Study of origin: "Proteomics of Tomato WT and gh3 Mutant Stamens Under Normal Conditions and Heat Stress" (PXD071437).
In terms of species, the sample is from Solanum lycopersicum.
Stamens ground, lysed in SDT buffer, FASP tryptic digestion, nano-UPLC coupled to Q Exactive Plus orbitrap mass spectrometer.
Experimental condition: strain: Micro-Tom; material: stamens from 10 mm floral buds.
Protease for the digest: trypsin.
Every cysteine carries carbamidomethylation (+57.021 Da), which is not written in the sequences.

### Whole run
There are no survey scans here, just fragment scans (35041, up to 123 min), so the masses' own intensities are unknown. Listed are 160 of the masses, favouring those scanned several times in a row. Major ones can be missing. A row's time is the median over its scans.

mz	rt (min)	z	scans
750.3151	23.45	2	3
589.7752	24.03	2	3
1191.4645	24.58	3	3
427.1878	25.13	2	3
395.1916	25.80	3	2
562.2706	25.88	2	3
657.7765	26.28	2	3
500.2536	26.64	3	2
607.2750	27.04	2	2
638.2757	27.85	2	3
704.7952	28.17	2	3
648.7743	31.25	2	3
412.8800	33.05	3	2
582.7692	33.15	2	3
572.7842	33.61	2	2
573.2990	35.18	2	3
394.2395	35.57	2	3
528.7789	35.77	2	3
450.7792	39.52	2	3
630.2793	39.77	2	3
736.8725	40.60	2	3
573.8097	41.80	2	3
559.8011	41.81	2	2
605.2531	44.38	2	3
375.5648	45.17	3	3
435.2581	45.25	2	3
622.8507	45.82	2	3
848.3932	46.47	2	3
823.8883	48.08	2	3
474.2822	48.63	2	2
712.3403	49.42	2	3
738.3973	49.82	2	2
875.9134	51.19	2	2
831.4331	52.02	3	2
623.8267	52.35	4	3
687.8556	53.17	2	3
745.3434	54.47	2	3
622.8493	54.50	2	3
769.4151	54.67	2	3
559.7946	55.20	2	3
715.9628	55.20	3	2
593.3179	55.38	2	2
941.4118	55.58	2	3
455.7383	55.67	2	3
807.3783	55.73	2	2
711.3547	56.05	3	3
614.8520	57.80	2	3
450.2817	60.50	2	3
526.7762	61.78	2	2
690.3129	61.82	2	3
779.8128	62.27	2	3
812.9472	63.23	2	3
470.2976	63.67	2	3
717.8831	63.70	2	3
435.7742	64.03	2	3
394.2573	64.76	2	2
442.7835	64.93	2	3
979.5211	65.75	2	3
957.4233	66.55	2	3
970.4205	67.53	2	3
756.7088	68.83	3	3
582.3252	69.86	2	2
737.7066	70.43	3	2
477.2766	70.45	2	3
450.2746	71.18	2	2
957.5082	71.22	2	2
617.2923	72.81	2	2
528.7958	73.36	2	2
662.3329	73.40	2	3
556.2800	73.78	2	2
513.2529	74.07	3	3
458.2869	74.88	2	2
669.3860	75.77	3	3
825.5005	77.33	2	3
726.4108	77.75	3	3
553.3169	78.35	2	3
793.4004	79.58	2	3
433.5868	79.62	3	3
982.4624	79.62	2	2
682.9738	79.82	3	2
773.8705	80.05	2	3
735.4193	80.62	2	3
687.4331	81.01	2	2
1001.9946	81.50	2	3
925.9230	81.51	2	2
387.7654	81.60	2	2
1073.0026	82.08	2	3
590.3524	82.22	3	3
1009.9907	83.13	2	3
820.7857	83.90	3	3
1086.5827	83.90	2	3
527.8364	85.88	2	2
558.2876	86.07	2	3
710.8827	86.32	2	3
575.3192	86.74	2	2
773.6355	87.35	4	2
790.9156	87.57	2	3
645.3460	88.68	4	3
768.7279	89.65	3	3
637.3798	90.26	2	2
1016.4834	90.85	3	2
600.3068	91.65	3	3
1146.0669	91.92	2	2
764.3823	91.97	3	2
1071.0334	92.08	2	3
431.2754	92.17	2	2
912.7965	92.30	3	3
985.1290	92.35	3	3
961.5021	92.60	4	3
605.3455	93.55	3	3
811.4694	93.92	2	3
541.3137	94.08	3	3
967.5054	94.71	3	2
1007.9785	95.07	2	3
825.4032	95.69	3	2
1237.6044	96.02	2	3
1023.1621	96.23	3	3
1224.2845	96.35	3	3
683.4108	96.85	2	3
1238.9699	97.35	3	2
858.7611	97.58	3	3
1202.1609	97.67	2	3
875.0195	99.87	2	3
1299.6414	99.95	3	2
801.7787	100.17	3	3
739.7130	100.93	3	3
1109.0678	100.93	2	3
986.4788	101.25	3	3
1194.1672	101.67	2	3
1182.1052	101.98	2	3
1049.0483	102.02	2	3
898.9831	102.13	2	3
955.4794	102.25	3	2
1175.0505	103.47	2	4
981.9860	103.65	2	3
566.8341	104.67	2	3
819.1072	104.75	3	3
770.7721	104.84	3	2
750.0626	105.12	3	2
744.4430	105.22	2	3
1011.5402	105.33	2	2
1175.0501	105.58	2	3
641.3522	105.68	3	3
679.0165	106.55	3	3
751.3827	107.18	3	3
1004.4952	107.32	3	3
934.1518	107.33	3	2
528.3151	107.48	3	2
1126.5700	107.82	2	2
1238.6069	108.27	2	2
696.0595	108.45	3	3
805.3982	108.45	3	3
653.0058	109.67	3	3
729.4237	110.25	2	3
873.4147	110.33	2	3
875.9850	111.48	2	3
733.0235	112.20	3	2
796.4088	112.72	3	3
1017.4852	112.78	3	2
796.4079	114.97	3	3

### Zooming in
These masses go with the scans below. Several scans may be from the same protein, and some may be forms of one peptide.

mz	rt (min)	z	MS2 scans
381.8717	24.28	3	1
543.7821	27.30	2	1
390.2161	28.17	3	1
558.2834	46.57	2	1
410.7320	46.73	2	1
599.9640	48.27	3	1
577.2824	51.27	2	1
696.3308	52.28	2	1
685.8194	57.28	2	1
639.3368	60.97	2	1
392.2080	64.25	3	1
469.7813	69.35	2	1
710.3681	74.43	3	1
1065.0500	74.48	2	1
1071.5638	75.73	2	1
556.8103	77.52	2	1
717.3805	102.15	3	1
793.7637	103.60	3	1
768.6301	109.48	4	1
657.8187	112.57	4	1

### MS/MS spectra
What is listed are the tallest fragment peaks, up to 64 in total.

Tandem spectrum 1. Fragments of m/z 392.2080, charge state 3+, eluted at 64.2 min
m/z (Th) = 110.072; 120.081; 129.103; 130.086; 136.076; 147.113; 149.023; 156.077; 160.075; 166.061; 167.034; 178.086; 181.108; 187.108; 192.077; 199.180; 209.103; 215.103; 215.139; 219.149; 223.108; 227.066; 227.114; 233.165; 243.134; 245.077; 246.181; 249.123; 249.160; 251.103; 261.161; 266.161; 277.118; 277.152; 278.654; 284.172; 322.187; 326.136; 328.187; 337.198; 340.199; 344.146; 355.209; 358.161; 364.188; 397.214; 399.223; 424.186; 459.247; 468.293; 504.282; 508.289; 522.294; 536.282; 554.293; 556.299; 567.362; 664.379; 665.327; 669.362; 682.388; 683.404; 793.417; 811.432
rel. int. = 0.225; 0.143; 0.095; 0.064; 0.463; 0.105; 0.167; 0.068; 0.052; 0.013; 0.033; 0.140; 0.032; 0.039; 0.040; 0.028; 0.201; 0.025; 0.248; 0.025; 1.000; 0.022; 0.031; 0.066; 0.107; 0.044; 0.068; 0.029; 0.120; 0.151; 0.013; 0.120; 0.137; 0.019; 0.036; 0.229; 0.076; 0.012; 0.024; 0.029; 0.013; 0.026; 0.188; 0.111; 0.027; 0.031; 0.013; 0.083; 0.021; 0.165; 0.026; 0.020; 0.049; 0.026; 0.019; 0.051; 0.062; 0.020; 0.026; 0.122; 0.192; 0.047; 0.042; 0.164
Interpretation: SYLEDVLAHK - very high
From: Uncharacterized protein (LOC101265739, A0A3Q7HUP2)
Explained peaks: 223.108 -> a2; 136.076 -> Imm-Y; 215.139 -> internal-LE-CO; 284.172 -> y2; 110.072 -> Imm-H; 209.103 -> internal-AH; 682.388 -> y6; 355.209 -> y3; 468.293 -> y4; 811.432 -> y7; 251.103 -> b2; 266.161 -> y2-H2O; 358.161 -> internal-LED; 243.134 -> internal-LE; 147.113 -> y1; 129.103 -> y1-H2O; 322.187 -> internal-LAH; 130.086 -> y1-NH3; 567.362 -> y5; 245.077 -> internal-ED; 793.417 -> y7-H2O; 187.108 -> internal-DV-CO; 181.108 -> internal-AH-CO; 397.214 -> y7-H2O^2+; 337.198 -> y3-H2O; 364.188 -> b3; 344.146 -> internal-EDV; 215.103 -> internal-DV; 328.187 -> internal-DVL; 227.066 -> internal-ED-H2O; 664.379 -> y6-H2O; 399.223 -> internal-DVLA; 326.136 -> internal-EDV-H2O

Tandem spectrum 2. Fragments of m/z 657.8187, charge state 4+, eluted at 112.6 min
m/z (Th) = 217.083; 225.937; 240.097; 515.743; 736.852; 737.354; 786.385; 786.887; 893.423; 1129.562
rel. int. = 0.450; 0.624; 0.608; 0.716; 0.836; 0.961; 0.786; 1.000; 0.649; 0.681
Interpretation: EQSEIIEEVVDEVVHAYHGGFNK - low
From: Exocyst complex component Sec8 (LOC101268446, A0A3Q7IRE8), if the peptide is right
Explained peaks: 786.887 -> y14^2+ M+1; 737.354 -> y13^2+ M+1; 736.852 -> y13^2+; 786.385 -> y14^2+; 515.743 -> y9^2+; 1129.562 -> y10; 893.423 -> y8; 240.097 -> b2-H2O; 217.083 -> internal-SE

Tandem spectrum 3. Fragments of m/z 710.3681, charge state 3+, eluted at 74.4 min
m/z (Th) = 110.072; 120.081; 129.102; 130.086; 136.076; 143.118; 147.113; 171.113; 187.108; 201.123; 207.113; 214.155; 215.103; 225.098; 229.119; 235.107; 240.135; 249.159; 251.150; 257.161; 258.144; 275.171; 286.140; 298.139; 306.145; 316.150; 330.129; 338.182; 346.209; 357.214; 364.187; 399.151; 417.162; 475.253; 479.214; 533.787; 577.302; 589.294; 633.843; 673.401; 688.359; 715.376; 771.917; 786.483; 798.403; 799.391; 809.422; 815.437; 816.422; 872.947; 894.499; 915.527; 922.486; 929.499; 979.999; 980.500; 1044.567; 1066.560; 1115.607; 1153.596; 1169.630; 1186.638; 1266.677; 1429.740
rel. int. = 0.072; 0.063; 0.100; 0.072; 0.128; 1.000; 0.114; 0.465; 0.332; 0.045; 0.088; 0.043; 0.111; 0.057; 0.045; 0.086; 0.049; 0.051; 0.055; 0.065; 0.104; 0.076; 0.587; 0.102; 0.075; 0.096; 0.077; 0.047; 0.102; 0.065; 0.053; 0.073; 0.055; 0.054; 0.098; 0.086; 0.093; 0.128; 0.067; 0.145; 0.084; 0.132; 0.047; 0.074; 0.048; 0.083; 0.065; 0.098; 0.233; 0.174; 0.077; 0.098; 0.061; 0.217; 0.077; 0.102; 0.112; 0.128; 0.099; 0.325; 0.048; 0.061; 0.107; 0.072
Interpretation: GLDVDSLYISHIQVNEAQK - very high
From: a variant or close relative of Uncharacterized protein (LOC101265739, A0A3Q7HUP2)
Explained peaks: 143.118 -> a2; 286.140 -> b3; 171.113 -> b2; 187.108 -> internal-DV-CO; 1153.596 -> y10; 816.422 -> y7; 929.499 -> y8; 872.947 -> y15^2+; 715.376 -> y12^2+; 136.076 -> Imm-Y; 589.294 -> y5; 1066.560 -> y9; 147.113 -> y1; 215.103 -> internal-DV; 1266.677 -> y11; 258.144 -> a3; 346.209 -> y3; 980.500 -> y17^2+ M+1; 298.139 -> internal-DSL-H2O; 129.102 -> y1-H2O; 479.214 -> internal-DSLY; 815.437 -> y14^2+; 316.150 -> internal-DSL; 577.302 -> y10^2+; 533.787 -> y9^2+; 688.359 -> y6; 799.391 -> y7-NH3; 330.129 -> internal-DVD; 979.999 -> y17^2+; 275.171 -> y2; 1429.740 -> y12; 130.086 -> y1-NH3; 110.072 -> Imm-H; 633.843 -> y11^2+; 257.161 -> y2-H2O; 922.486 -> y16^2+; 225.098 -> internal-SH; 251.150 -> internal-HI; 417.162 -> internal-DVDS; 475.253 -> y4; 364.187 -> internal-SLY; 798.403 -> y7-H2O; 771.917 -> y13^2+; 338.182 -> internal-ISH; 201.123 -> internal-SL; 229.119 -> internal-LD

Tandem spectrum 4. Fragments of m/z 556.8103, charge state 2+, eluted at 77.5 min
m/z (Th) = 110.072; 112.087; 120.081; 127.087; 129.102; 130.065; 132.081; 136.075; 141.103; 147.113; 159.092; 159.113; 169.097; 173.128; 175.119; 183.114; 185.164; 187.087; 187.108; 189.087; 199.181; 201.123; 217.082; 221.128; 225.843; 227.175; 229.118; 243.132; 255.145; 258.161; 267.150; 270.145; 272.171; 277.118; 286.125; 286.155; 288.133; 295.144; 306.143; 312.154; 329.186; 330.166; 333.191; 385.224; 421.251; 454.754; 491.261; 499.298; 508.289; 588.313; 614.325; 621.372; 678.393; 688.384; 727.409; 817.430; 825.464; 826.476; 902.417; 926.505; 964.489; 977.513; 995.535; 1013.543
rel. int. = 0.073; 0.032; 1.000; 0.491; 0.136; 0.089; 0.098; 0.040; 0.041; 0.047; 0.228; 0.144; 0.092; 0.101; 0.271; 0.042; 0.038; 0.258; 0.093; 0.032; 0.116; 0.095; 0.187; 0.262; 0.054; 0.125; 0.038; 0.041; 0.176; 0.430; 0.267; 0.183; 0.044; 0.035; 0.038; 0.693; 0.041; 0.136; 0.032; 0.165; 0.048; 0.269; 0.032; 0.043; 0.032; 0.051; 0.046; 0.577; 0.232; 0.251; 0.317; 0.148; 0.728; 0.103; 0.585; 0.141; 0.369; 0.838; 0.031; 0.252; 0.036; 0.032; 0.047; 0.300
Interpretation: no confident match

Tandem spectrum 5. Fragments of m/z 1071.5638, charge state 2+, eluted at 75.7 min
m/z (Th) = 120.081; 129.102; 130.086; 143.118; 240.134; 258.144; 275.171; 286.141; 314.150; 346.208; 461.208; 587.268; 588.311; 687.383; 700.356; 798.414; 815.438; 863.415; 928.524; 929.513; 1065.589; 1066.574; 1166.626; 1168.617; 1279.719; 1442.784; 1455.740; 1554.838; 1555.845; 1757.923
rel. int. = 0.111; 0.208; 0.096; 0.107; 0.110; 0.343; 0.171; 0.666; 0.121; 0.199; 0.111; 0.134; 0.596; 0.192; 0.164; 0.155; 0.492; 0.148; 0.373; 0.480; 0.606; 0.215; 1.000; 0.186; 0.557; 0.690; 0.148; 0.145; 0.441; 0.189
Interpretation: GLDVDSLYITHIQVNQAQK - very high
From: Uncharacterized protein (LOC101265739, A0A3Q7HUP2)
Explained peaks: 1166.626 -> y10; 1442.784 -> y12; 286.141 -> b3; 1065.589 -> y9; 588.311 -> y5; 1279.719 -> y11; 815.438 -> y7; 1555.845 -> y13; 928.524 -> y8; 258.144 -> a3; 129.102 -> y1-H2O; 346.208 -> y3; 687.383 -> y6; 1757.923 -> y15; 275.171 -> y2; 700.356 -> b7; 798.414 -> y7-NH3; 863.415 -> b8; 1455.740 -> b13; 1554.838 -> b14; 587.268 -> b6; 143.118 -> a2; 130.086 -> y1-NH3

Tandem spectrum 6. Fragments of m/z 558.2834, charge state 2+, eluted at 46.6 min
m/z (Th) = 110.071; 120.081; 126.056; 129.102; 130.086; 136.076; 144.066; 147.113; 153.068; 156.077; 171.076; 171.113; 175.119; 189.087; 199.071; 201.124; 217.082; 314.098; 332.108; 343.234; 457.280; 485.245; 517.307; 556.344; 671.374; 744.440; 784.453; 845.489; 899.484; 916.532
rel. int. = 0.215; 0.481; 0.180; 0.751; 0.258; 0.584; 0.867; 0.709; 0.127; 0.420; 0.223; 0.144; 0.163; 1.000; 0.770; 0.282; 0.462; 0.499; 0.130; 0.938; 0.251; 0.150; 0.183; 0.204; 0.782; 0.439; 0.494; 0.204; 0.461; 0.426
Interpretation: DTDLDVNPVK - very high
From: Tr-type G domain-containing protein (LOC101257189, A0A3Q7HC01)
Explained peaks: 189.087 -> a2; 343.234 -> y3; 671.374 -> y6; 199.071 -> b2-H2O; 129.102 -> y1-H2O; 147.113 -> y1; 314.098 -> b3-H2O; 784.453 -> y7; 217.082 -> b2; 899.484 -> y8; 130.086 -> y1-NH3; 457.280 -> y4; 556.344 -> y5; 332.108 -> b3

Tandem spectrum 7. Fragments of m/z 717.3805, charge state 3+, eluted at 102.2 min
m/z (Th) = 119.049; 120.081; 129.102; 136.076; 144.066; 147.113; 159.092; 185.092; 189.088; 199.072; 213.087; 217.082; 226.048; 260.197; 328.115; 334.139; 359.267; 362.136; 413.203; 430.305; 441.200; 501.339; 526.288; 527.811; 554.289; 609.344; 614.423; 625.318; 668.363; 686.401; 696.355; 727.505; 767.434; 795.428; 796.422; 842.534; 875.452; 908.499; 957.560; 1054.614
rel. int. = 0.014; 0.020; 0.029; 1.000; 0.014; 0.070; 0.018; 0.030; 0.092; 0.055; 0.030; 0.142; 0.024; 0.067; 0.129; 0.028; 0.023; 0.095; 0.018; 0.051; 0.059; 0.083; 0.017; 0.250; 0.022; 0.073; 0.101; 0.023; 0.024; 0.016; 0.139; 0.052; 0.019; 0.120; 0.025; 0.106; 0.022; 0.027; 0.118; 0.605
Interpretation: no confident match

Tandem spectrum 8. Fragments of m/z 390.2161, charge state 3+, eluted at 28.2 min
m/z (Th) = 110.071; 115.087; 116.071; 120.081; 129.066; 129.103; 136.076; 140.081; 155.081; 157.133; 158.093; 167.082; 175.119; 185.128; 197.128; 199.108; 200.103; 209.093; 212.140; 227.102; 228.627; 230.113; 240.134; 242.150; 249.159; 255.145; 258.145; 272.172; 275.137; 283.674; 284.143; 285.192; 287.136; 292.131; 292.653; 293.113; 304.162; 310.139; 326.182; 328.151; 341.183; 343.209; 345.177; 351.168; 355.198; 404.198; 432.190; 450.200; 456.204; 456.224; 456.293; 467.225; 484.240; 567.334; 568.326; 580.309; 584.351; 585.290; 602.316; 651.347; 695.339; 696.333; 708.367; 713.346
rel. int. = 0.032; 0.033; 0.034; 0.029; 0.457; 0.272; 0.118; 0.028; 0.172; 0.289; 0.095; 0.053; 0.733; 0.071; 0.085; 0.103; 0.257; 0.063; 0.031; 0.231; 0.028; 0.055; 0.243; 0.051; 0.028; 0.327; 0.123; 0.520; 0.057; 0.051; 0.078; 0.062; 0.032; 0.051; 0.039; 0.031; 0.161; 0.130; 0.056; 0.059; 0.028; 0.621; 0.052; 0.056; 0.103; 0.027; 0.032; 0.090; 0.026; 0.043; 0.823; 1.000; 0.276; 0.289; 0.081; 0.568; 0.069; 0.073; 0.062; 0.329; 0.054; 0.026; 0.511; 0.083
Interpretation: KEPETQLAPR - very high
From: Uncharacterized protein (LOC101265739, A0A3Q7HUP2)
Explained peaks: 456.293 -> y4; 175.119 -> y1; 343.209 -> y3; 272.172 -> y2; 255.145 -> y2-NH3; 157.133 -> internal-LA-CO; 484.240 -> b4; 240.134 -> b2-H2O; 227.102 -> internal-EP; 310.139 -> internal-PET-H2O; 258.145 -> b2; 355.198 -> b3; 199.108 -> internal-EP-CO; 158.093 -> y1-NH3; 713.346 -> b6; 284.143 -> b5-H2O^2+; 585.290 -> b5; 185.128 -> internal-LA; 584.351 -> y5; 209.093 -> internal-EP-H2O; 328.151 -> internal-PET; 326.182 -> y3-NH3; 230.113 -> internal-TQ; 695.339 -> b6-H2O; 242.150 -> internal-QL

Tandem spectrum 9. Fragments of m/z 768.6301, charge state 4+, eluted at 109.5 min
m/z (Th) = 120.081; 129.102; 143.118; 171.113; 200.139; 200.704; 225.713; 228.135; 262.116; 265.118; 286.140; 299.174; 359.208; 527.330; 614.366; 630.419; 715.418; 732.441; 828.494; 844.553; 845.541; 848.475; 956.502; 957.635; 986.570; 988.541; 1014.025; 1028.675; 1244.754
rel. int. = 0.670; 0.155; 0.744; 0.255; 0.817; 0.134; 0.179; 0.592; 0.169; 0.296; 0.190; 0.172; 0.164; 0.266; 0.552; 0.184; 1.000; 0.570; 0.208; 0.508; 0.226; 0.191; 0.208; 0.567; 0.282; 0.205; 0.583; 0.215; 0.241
Interpretation: unassigned
Part of the spectrum fits: EYSEALTLLSGLIK, 2+, precursor 768.93. Ions: 630.419 -> y6; 844.553 -> y8; 957.635 -> y9; 1028.675 -> y10; 1244.754 -> y12

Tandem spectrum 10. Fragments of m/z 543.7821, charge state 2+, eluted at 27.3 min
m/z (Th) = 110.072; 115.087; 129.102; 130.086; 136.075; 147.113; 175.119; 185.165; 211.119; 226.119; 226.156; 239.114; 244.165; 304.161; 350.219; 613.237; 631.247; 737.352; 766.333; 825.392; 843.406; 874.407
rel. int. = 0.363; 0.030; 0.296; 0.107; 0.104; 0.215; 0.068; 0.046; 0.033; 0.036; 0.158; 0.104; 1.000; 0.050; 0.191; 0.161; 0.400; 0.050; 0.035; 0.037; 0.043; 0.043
Interpretation: LVHTNYDPK - very high
From: Bifunctional inhibitor/plant lipid transfer protein/seed storage helical domain-containing protein (A0A3Q7EMG6)
Explained peaks: 244.165 -> y2; 110.072 -> Imm-H; 129.102 -> y1-H2O; 147.113 -> y1; 350.219 -> b3; 226.156 -> y2-H2O; 130.086 -> y1-NH3; 239.114 -> internal-HT; 136.075 -> Imm-Y; 737.352 -> y6; 185.165 -> a2; 874.407 -> y7; 843.406 -> b7; 825.392 -> b7-H2O; 211.119 -> internal-HT-CO

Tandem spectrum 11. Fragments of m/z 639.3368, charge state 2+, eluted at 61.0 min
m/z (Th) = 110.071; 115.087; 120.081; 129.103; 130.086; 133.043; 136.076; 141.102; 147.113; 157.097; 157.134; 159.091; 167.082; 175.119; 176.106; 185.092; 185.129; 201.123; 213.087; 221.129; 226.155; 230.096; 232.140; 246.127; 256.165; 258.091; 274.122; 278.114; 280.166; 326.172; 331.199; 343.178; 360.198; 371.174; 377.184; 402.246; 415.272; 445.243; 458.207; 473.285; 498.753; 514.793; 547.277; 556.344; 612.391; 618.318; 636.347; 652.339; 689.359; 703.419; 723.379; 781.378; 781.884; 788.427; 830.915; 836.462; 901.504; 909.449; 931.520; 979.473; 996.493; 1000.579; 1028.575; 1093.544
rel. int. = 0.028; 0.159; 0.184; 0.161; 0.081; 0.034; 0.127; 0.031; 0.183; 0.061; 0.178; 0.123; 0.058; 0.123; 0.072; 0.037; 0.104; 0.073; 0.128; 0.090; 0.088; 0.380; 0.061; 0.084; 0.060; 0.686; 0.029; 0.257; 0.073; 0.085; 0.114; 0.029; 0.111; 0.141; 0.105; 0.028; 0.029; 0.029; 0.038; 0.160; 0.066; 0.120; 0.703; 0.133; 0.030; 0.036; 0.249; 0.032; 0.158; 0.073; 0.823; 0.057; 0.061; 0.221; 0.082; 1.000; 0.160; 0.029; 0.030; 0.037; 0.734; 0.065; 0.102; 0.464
Interpretation: LAPCLSYIQGR - very high
From: Bifunctional inhibitor/plant lipid transfer protein/seed storage helical domain-containing protein (A0A3Q7EMG6)
Explained peaks: 836.462 -> y7; 723.379 -> y6; 996.493 -> y8; 547.277 -> y9^2+; 258.091 -> internal-PC; 1093.544 -> y9; 230.096 -> internal-PC-CO; 636.347 -> y5; 157.134 -> a2; 473.285 -> y4; 371.174 -> internal-PCL; 136.076 -> Imm-Y; 175.119 -> y1; 360.198 -> y3; 185.129 -> b2; 246.127 -> internal-CL-CO; 201.123 -> internal-LS; 498.753 -> y8^2+; 232.140 -> y2; 458.207 -> internal-PCLS; 979.473 -> y8-NH3; 133.043 -> Imm-C(cam); 274.122 -> internal-CL

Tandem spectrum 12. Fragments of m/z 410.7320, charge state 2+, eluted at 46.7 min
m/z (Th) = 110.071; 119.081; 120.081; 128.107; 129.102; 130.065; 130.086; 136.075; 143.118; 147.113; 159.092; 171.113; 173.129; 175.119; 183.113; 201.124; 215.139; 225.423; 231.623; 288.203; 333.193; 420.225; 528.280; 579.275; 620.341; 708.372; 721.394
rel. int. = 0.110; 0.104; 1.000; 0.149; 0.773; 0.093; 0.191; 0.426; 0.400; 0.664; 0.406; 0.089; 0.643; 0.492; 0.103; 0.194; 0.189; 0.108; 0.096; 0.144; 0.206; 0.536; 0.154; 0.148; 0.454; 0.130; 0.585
Interpretation: VTSISWK - very high
From: Tr-type G domain-containing protein (LOC101257189, A0A3Q7HC01)
Explained peaks: 129.102 -> y1-H2O; 147.113 -> y1; 173.129 -> a2; 721.394 -> y6; 420.225 -> y3; 620.341 -> y5; 159.092 -> Imm-W; 333.193 -> y2; 201.124 -> b2; 130.086 -> y1-NH3; 183.113 -> b2-H2O

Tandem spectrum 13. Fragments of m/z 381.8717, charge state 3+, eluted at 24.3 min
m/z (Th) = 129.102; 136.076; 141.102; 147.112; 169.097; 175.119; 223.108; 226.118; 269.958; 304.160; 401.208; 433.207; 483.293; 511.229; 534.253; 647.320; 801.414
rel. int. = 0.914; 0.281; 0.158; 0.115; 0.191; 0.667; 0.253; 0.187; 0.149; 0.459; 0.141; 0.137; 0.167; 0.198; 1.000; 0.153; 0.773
Interpretation: VDKPAVTEER - very high
From: Tr-type G domain-containing protein (LOC101257189, A0A3Q7HC01)
Explained peaks: 534.253 -> y4; 801.414 -> y7; 175.119 -> y1; 304.160 -> y2; 169.097 -> internal-PA; 141.102 -> internal-PA-CO; 401.208 -> y7^2+; 433.207 -> y3

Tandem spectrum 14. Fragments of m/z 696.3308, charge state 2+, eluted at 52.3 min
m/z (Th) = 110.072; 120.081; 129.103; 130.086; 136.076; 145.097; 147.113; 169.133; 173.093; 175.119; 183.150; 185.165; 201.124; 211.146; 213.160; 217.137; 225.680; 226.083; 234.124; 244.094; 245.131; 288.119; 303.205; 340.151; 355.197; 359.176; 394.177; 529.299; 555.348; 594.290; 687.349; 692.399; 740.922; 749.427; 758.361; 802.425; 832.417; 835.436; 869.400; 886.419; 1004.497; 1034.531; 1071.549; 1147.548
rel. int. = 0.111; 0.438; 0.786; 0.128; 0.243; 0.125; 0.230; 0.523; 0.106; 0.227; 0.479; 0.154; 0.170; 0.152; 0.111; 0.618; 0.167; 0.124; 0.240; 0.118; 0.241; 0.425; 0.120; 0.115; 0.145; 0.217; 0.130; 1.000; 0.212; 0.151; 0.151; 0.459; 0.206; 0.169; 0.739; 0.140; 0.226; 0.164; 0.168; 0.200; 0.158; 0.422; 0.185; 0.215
Interpretation: IMNFQGGDPEGVK - high
From: Pentacotripeptide-repeat region of PRORP domain-containing protein (A0A3Q7EYY1)
Explained peaks: 529.299 -> y5; 129.103 -> y1-H2O; 758.361 -> y8; 217.137 -> a2; 120.081 -> Imm-F; 245.131 -> b2; 147.113 -> y1; 359.176 -> b3; 1147.548 -> y11; 886.419 -> y9; 869.400 -> y9-NH3; 130.086 -> y1-NH3; 303.205 -> y3

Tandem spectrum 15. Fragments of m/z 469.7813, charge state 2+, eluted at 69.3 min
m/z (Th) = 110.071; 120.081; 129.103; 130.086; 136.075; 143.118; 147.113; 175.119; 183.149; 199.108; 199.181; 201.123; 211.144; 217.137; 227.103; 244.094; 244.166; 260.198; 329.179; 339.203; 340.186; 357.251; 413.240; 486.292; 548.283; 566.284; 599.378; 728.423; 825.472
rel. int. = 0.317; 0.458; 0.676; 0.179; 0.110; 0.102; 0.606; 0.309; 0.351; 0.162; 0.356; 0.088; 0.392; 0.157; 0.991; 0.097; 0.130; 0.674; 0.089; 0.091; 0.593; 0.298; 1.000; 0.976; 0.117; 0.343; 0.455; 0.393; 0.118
Interpretation: LPELPELK - high
From: ABC transporter domain-containing protein (A0A3Q7I610)
Explained peaks: 413.240 -> y7^2+; 227.103 -> internal-PE; 486.292 -> y4; 129.103 -> y1-H2O; 260.198 -> y2; 147.113 -> y1; 340.186 -> b3; 599.378 -> y5; 728.423 -> y6; 211.144 -> b2; 183.149 -> a2; 566.284 -> internal-PELPE; 130.086 -> y1-NH3; 199.108 -> internal-PE-CO; 825.472 -> y7

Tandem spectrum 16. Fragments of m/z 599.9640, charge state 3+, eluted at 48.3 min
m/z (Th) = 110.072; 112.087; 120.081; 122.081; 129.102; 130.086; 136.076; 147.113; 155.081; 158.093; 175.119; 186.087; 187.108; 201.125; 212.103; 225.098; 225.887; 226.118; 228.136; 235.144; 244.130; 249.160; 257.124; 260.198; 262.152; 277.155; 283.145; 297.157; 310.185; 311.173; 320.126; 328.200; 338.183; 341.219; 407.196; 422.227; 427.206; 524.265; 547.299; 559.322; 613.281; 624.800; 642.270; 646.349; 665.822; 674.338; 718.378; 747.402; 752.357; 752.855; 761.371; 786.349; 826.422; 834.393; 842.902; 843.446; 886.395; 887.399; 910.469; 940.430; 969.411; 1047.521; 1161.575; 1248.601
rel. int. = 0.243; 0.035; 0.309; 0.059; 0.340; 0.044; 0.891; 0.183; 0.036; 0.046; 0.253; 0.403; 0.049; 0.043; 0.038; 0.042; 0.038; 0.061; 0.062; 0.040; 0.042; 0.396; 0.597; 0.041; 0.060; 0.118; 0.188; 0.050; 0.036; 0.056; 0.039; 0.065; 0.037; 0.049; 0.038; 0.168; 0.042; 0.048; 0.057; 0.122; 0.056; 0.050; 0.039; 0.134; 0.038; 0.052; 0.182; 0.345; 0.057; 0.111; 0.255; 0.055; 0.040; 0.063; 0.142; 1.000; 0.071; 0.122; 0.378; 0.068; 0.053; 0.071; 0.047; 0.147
Interpretation: IYSSVSNHYTSPLSSR - very high
From: Pentacotripeptide-repeat region of PRORP domain-containing protein (A0A3Q7EYY1)
Explained peaks: 136.076 -> Imm-Y; 249.160 -> a2; 910.469 -> y8; 747.402 -> y7; 761.371 -> y14^2+; 175.119 -> y1; 110.072 -> Imm-H; 1248.601 -> y11; 842.902 -> y15^2+; 646.349 -> y6; 559.322 -> y5; 277.155 -> b2; 752.855 -> y14-NH3^2+; 1047.521 -> y9; 834.393 -> y15-NH3^2+; 262.152 -> y2; 752.357 -> y14-H2O^2+; 674.338 -> y12^2+; 624.800 -> y11^2+; 187.108 -> internal-SV; 524.265 -> y9^2+; 1161.575 -> y10; 158.093 -> y1-NH3; 201.125 -> internal-LS; 665.822 -> y12-NH3^2+; 112.087 -> Imm-R-NH3

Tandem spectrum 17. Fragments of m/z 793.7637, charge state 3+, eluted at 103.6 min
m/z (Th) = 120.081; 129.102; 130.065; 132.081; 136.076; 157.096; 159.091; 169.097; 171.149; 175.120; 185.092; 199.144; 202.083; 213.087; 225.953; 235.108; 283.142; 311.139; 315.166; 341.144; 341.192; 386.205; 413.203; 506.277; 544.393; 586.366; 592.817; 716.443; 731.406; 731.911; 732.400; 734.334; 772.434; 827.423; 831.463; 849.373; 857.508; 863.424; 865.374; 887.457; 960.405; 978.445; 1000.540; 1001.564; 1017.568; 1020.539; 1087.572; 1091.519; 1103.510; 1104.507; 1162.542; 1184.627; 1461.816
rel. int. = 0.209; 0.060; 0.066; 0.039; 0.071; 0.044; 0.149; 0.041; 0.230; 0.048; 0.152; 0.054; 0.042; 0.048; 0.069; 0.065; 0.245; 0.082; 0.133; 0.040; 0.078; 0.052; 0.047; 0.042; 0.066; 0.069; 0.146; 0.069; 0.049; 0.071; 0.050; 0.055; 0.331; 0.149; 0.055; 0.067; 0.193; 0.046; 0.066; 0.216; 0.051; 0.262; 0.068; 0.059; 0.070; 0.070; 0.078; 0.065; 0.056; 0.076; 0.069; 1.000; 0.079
Interpretation: NSIALEQALAAIPSIDGEAVQLR - very high
From: Exocyst complex component Sec8 (LOC101268446, A0A3Q7IRE8)
Explained peaks: 1184.627 -> y11; 772.434 -> y7; 887.457 -> y8; 185.092 -> internal-PS; 827.423 -> b8; 592.817 -> y11^2+; 315.166 -> b3; 1087.572 -> y10; 586.366 -> y5; 1000.540 -> y9; 386.205 -> b4; 175.120 -> y1; 413.203 -> internal-PSID; 157.096 -> internal-PS-CO; 202.083 -> b2
Likely interfering peptide: DFDKVEMILQALEYESEHGK, 3+, precursor 794.38. Ions: 341.192 -> y3; 734.334 -> b6; 849.373 -> y7; 865.374 -> b7; 1162.542 -> y10

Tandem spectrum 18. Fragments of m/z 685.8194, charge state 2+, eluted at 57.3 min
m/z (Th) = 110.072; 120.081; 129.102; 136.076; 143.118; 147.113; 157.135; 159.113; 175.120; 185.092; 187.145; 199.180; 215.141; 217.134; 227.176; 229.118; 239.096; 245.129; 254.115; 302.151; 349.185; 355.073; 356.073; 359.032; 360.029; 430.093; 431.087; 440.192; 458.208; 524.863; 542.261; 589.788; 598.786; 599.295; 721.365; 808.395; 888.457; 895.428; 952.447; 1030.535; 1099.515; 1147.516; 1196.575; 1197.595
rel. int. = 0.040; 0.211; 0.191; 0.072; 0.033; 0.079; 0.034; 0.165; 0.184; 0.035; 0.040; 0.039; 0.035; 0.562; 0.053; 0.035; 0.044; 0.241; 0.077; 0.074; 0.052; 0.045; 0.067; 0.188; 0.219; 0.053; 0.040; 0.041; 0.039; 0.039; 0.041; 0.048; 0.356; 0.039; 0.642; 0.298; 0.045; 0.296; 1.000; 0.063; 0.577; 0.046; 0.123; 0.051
Interpretation: SSPFGSSPFQSSR - very high
From: ABC transporter domain-containing protein (A0A3Q7I610)
Explained peaks: 952.447 -> y9; 721.365 -> y6; 1099.515 -> y10; 598.786 -> y11^2+; 808.395 -> y7; 895.428 -> y8; 245.129 -> y2-NH3; 120.081 -> Imm-F; 175.120 -> y1; 1196.575 -> y11; 254.115 -> b3-H2O; 302.151 -> internal-PFG; 349.185 -> y3; 589.788 -> y11-H2O^2+; 458.208 -> b5-H2O; 185.092 -> internal-SP

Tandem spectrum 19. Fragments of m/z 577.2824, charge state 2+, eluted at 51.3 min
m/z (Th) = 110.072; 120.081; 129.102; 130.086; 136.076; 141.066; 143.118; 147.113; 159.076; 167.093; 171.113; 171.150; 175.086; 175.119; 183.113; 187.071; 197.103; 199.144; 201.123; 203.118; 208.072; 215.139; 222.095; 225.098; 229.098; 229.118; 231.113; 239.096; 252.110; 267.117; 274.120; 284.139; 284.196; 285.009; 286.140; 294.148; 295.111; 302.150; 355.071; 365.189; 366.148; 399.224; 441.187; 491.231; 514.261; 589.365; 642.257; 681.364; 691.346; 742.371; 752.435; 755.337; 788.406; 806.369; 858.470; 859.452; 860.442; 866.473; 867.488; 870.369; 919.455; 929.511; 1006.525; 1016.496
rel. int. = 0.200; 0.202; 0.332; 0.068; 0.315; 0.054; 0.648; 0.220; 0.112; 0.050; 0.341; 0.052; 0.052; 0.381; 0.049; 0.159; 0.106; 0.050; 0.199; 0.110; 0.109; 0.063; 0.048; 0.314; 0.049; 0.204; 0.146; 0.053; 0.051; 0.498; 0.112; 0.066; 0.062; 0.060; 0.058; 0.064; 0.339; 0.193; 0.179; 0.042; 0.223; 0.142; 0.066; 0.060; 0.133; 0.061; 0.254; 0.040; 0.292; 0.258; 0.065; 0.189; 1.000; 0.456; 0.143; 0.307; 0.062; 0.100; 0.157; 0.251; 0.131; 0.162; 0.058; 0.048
Interpretation: GLIDISNM[Oxidation]M[Oxidation]K - very high
From: Bifunctional inhibitor/plant lipid transfer protein/seed storage helical domain-containing protein (A0A3Q7EMG6)
Explained peaks: 143.118 -> a2; 806.369 -> y7-CH4SO; 171.113 -> b2; 129.102 -> y1-H2O; 691.346 -> y6-CH4SO; 642.257 -> y5; 870.369 -> y7; 147.113 -> y1; 755.337 -> y6; 399.224 -> b4; 919.455 -> y8-CH4SO; 130.086 -> y1-NH3; 441.187 -> y3; 294.148 -> y2; 284.196 -> b3; 491.231 -> y4-CH4SO

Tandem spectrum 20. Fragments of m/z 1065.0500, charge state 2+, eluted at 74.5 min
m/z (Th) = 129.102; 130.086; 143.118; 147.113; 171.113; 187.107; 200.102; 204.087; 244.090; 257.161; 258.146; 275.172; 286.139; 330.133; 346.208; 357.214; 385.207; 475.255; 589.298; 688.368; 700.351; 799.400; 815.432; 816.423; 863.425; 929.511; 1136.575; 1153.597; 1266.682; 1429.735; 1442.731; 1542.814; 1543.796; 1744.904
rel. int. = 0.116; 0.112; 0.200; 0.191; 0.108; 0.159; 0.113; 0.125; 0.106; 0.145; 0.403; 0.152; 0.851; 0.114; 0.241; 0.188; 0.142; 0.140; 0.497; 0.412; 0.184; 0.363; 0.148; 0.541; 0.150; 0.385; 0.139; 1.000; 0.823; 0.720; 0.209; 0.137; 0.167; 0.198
The same neutral mass as scan 3, at another charge and at about the same time. Shared peaks include that scan's y5, y6, y7, y8, y10, y11, y12 and y14^2+.
Interpretation: GLDVDSLYISHIQVNEAQK - very high
From: a variant or close relative of Uncharacterized protein (LOC101265739, A0A3Q7HUP2)
Explained peaks: 1153.597 -> y10; 286.139 -> b3; 1266.682 -> y11; 1429.735 -> y12; 816.423 -> y7; 589.298 -> y5; 688.368 -> y6; 258.146 -> a3; 929.511 -> y8; 799.400 -> y7-NH3; 346.208 -> y3; 143.118 -> a2; 1744.904 -> y15; 147.113 -> y1; 357.214 -> a4; 700.351 -> b7; 275.172 -> y2; 863.425 -> b8; 815.432 -> y14^2+; 257.161 -> y2-H2O; 385.207 -> b4; 475.255 -> y4; 1136.575 -> y10-NH3; 1542.814 -> y13; 129.102 -> y1-H2O; 330.133 -> internal-DVD; 200.102 -> internal-AQ; 130.086 -> y1-NH3; 171.113 -> b2

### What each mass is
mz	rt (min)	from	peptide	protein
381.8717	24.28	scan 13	VDKPAVTEER	Tr-type G domain-containing protein (A0A3Q7HC01)
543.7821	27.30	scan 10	LVHTNYDPK	Bifunctional inhibitor/plant lipid transfer protein/seed storage helical domain-containing protein (A0A3Q7EMG6)
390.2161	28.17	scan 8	KEPETQLAPR	Uncharacterized protein (A0A3Q7HUP2)
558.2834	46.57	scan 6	DTDLDVNPVK	Tr-type G domain-containing protein (A0A3Q7HC01)
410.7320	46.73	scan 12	VTSISWK	Tr-type G domain-containing protein (A0A3Q7HC01)
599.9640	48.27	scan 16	IYSSVSNHYTSPLSSR	Pentacotripeptide-repeat region of PRORP domain-containing protein (A0A3Q7EYY1)
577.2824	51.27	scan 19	GLIDISNM[Oxidation]M[Oxidation]K	Bifunctional inhibitor/plant lipid transfer protein/seed storage helical domain-containing protein (A0A3Q7EMG6)
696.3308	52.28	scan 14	IMNFQGGDPEGVK	Pentacotripeptide-repeat region of PRORP domain-containing protein (A0A3Q7EYY1)
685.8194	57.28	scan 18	SSPFGSSPFQSSR	ABC transporter domain-containing protein (A0A3Q7I610)
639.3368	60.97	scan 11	LAPCLSYIQGR	Bifunctional inhibitor/plant lipid transfer protein/seed storage helical domain-containing protein (A0A3Q7EMG6)
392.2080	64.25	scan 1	SYLEDVLAHK	Uncharacterized protein (A0A3Q7HUP2)
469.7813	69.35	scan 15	LPELPELK	ABC transporter domain-containing protein (A0A3Q7I610)
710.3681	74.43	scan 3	GLDVDSLYISHIQVNEAQK	a variant or close relative of Uncharacterized protein (A0A3Q7HUP2)
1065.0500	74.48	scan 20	GLDVDSLYISHIQVNEAQK	a variant or close relative of Uncharacterized protein (A0A3Q7HUP2)
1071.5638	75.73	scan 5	GLDVDSLYITHIQVNQAQK	Uncharacterized protein (A0A3Q7HUP2)
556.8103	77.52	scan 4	unassigned	-
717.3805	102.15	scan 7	unassigned	-
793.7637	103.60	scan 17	NSIALEQALAAIPSIDGEAVQLR	Exocyst complex component Sec8 (A0A3Q7IRE8)
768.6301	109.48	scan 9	unassigned	-
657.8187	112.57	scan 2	EQSEIIEEVVDEVVHAYHGGFNK (uncertain)	Exocyst complex component Sec8 (A0A3Q7IRE8), if the peptide is right

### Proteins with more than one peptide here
- Scans 1, 3, 5, 8 and 20: 4 peptides of Uncharacterized protein (LOC101265739, A0A3Q7HUP2) or of its close relatives.
- Scans 6, 12 and 13: 3 peptides of Tr-type G domain-containing protein (LOC101257189, A0A3Q7HC01). These scans cover residues 110-116, 180-189 and 590-599 of its 666 residues.
- Scans 10, 11 and 19: 3 peptides of Bifunctional inhibitor/plant lipid transfer protein/seed storage helical domain-containing protein (A0A3Q7EMG6). These scans cover residues 46-56, 69-78 and 94-102 of its 126 residues.
- Scans 14 and 16: 2 peptides of Pentacotripeptide-repeat region of PRORP domain-containing protein (A0A3Q7EYY1). These scans cover residues 41-56 and 239-251 of its 454 residues.
- Scans 15 and 18: 2 peptides of ABC transporter domain-containing protein (A0A3Q7I610). These scans cover residues 263-270 and 304-316 of its 322 residues.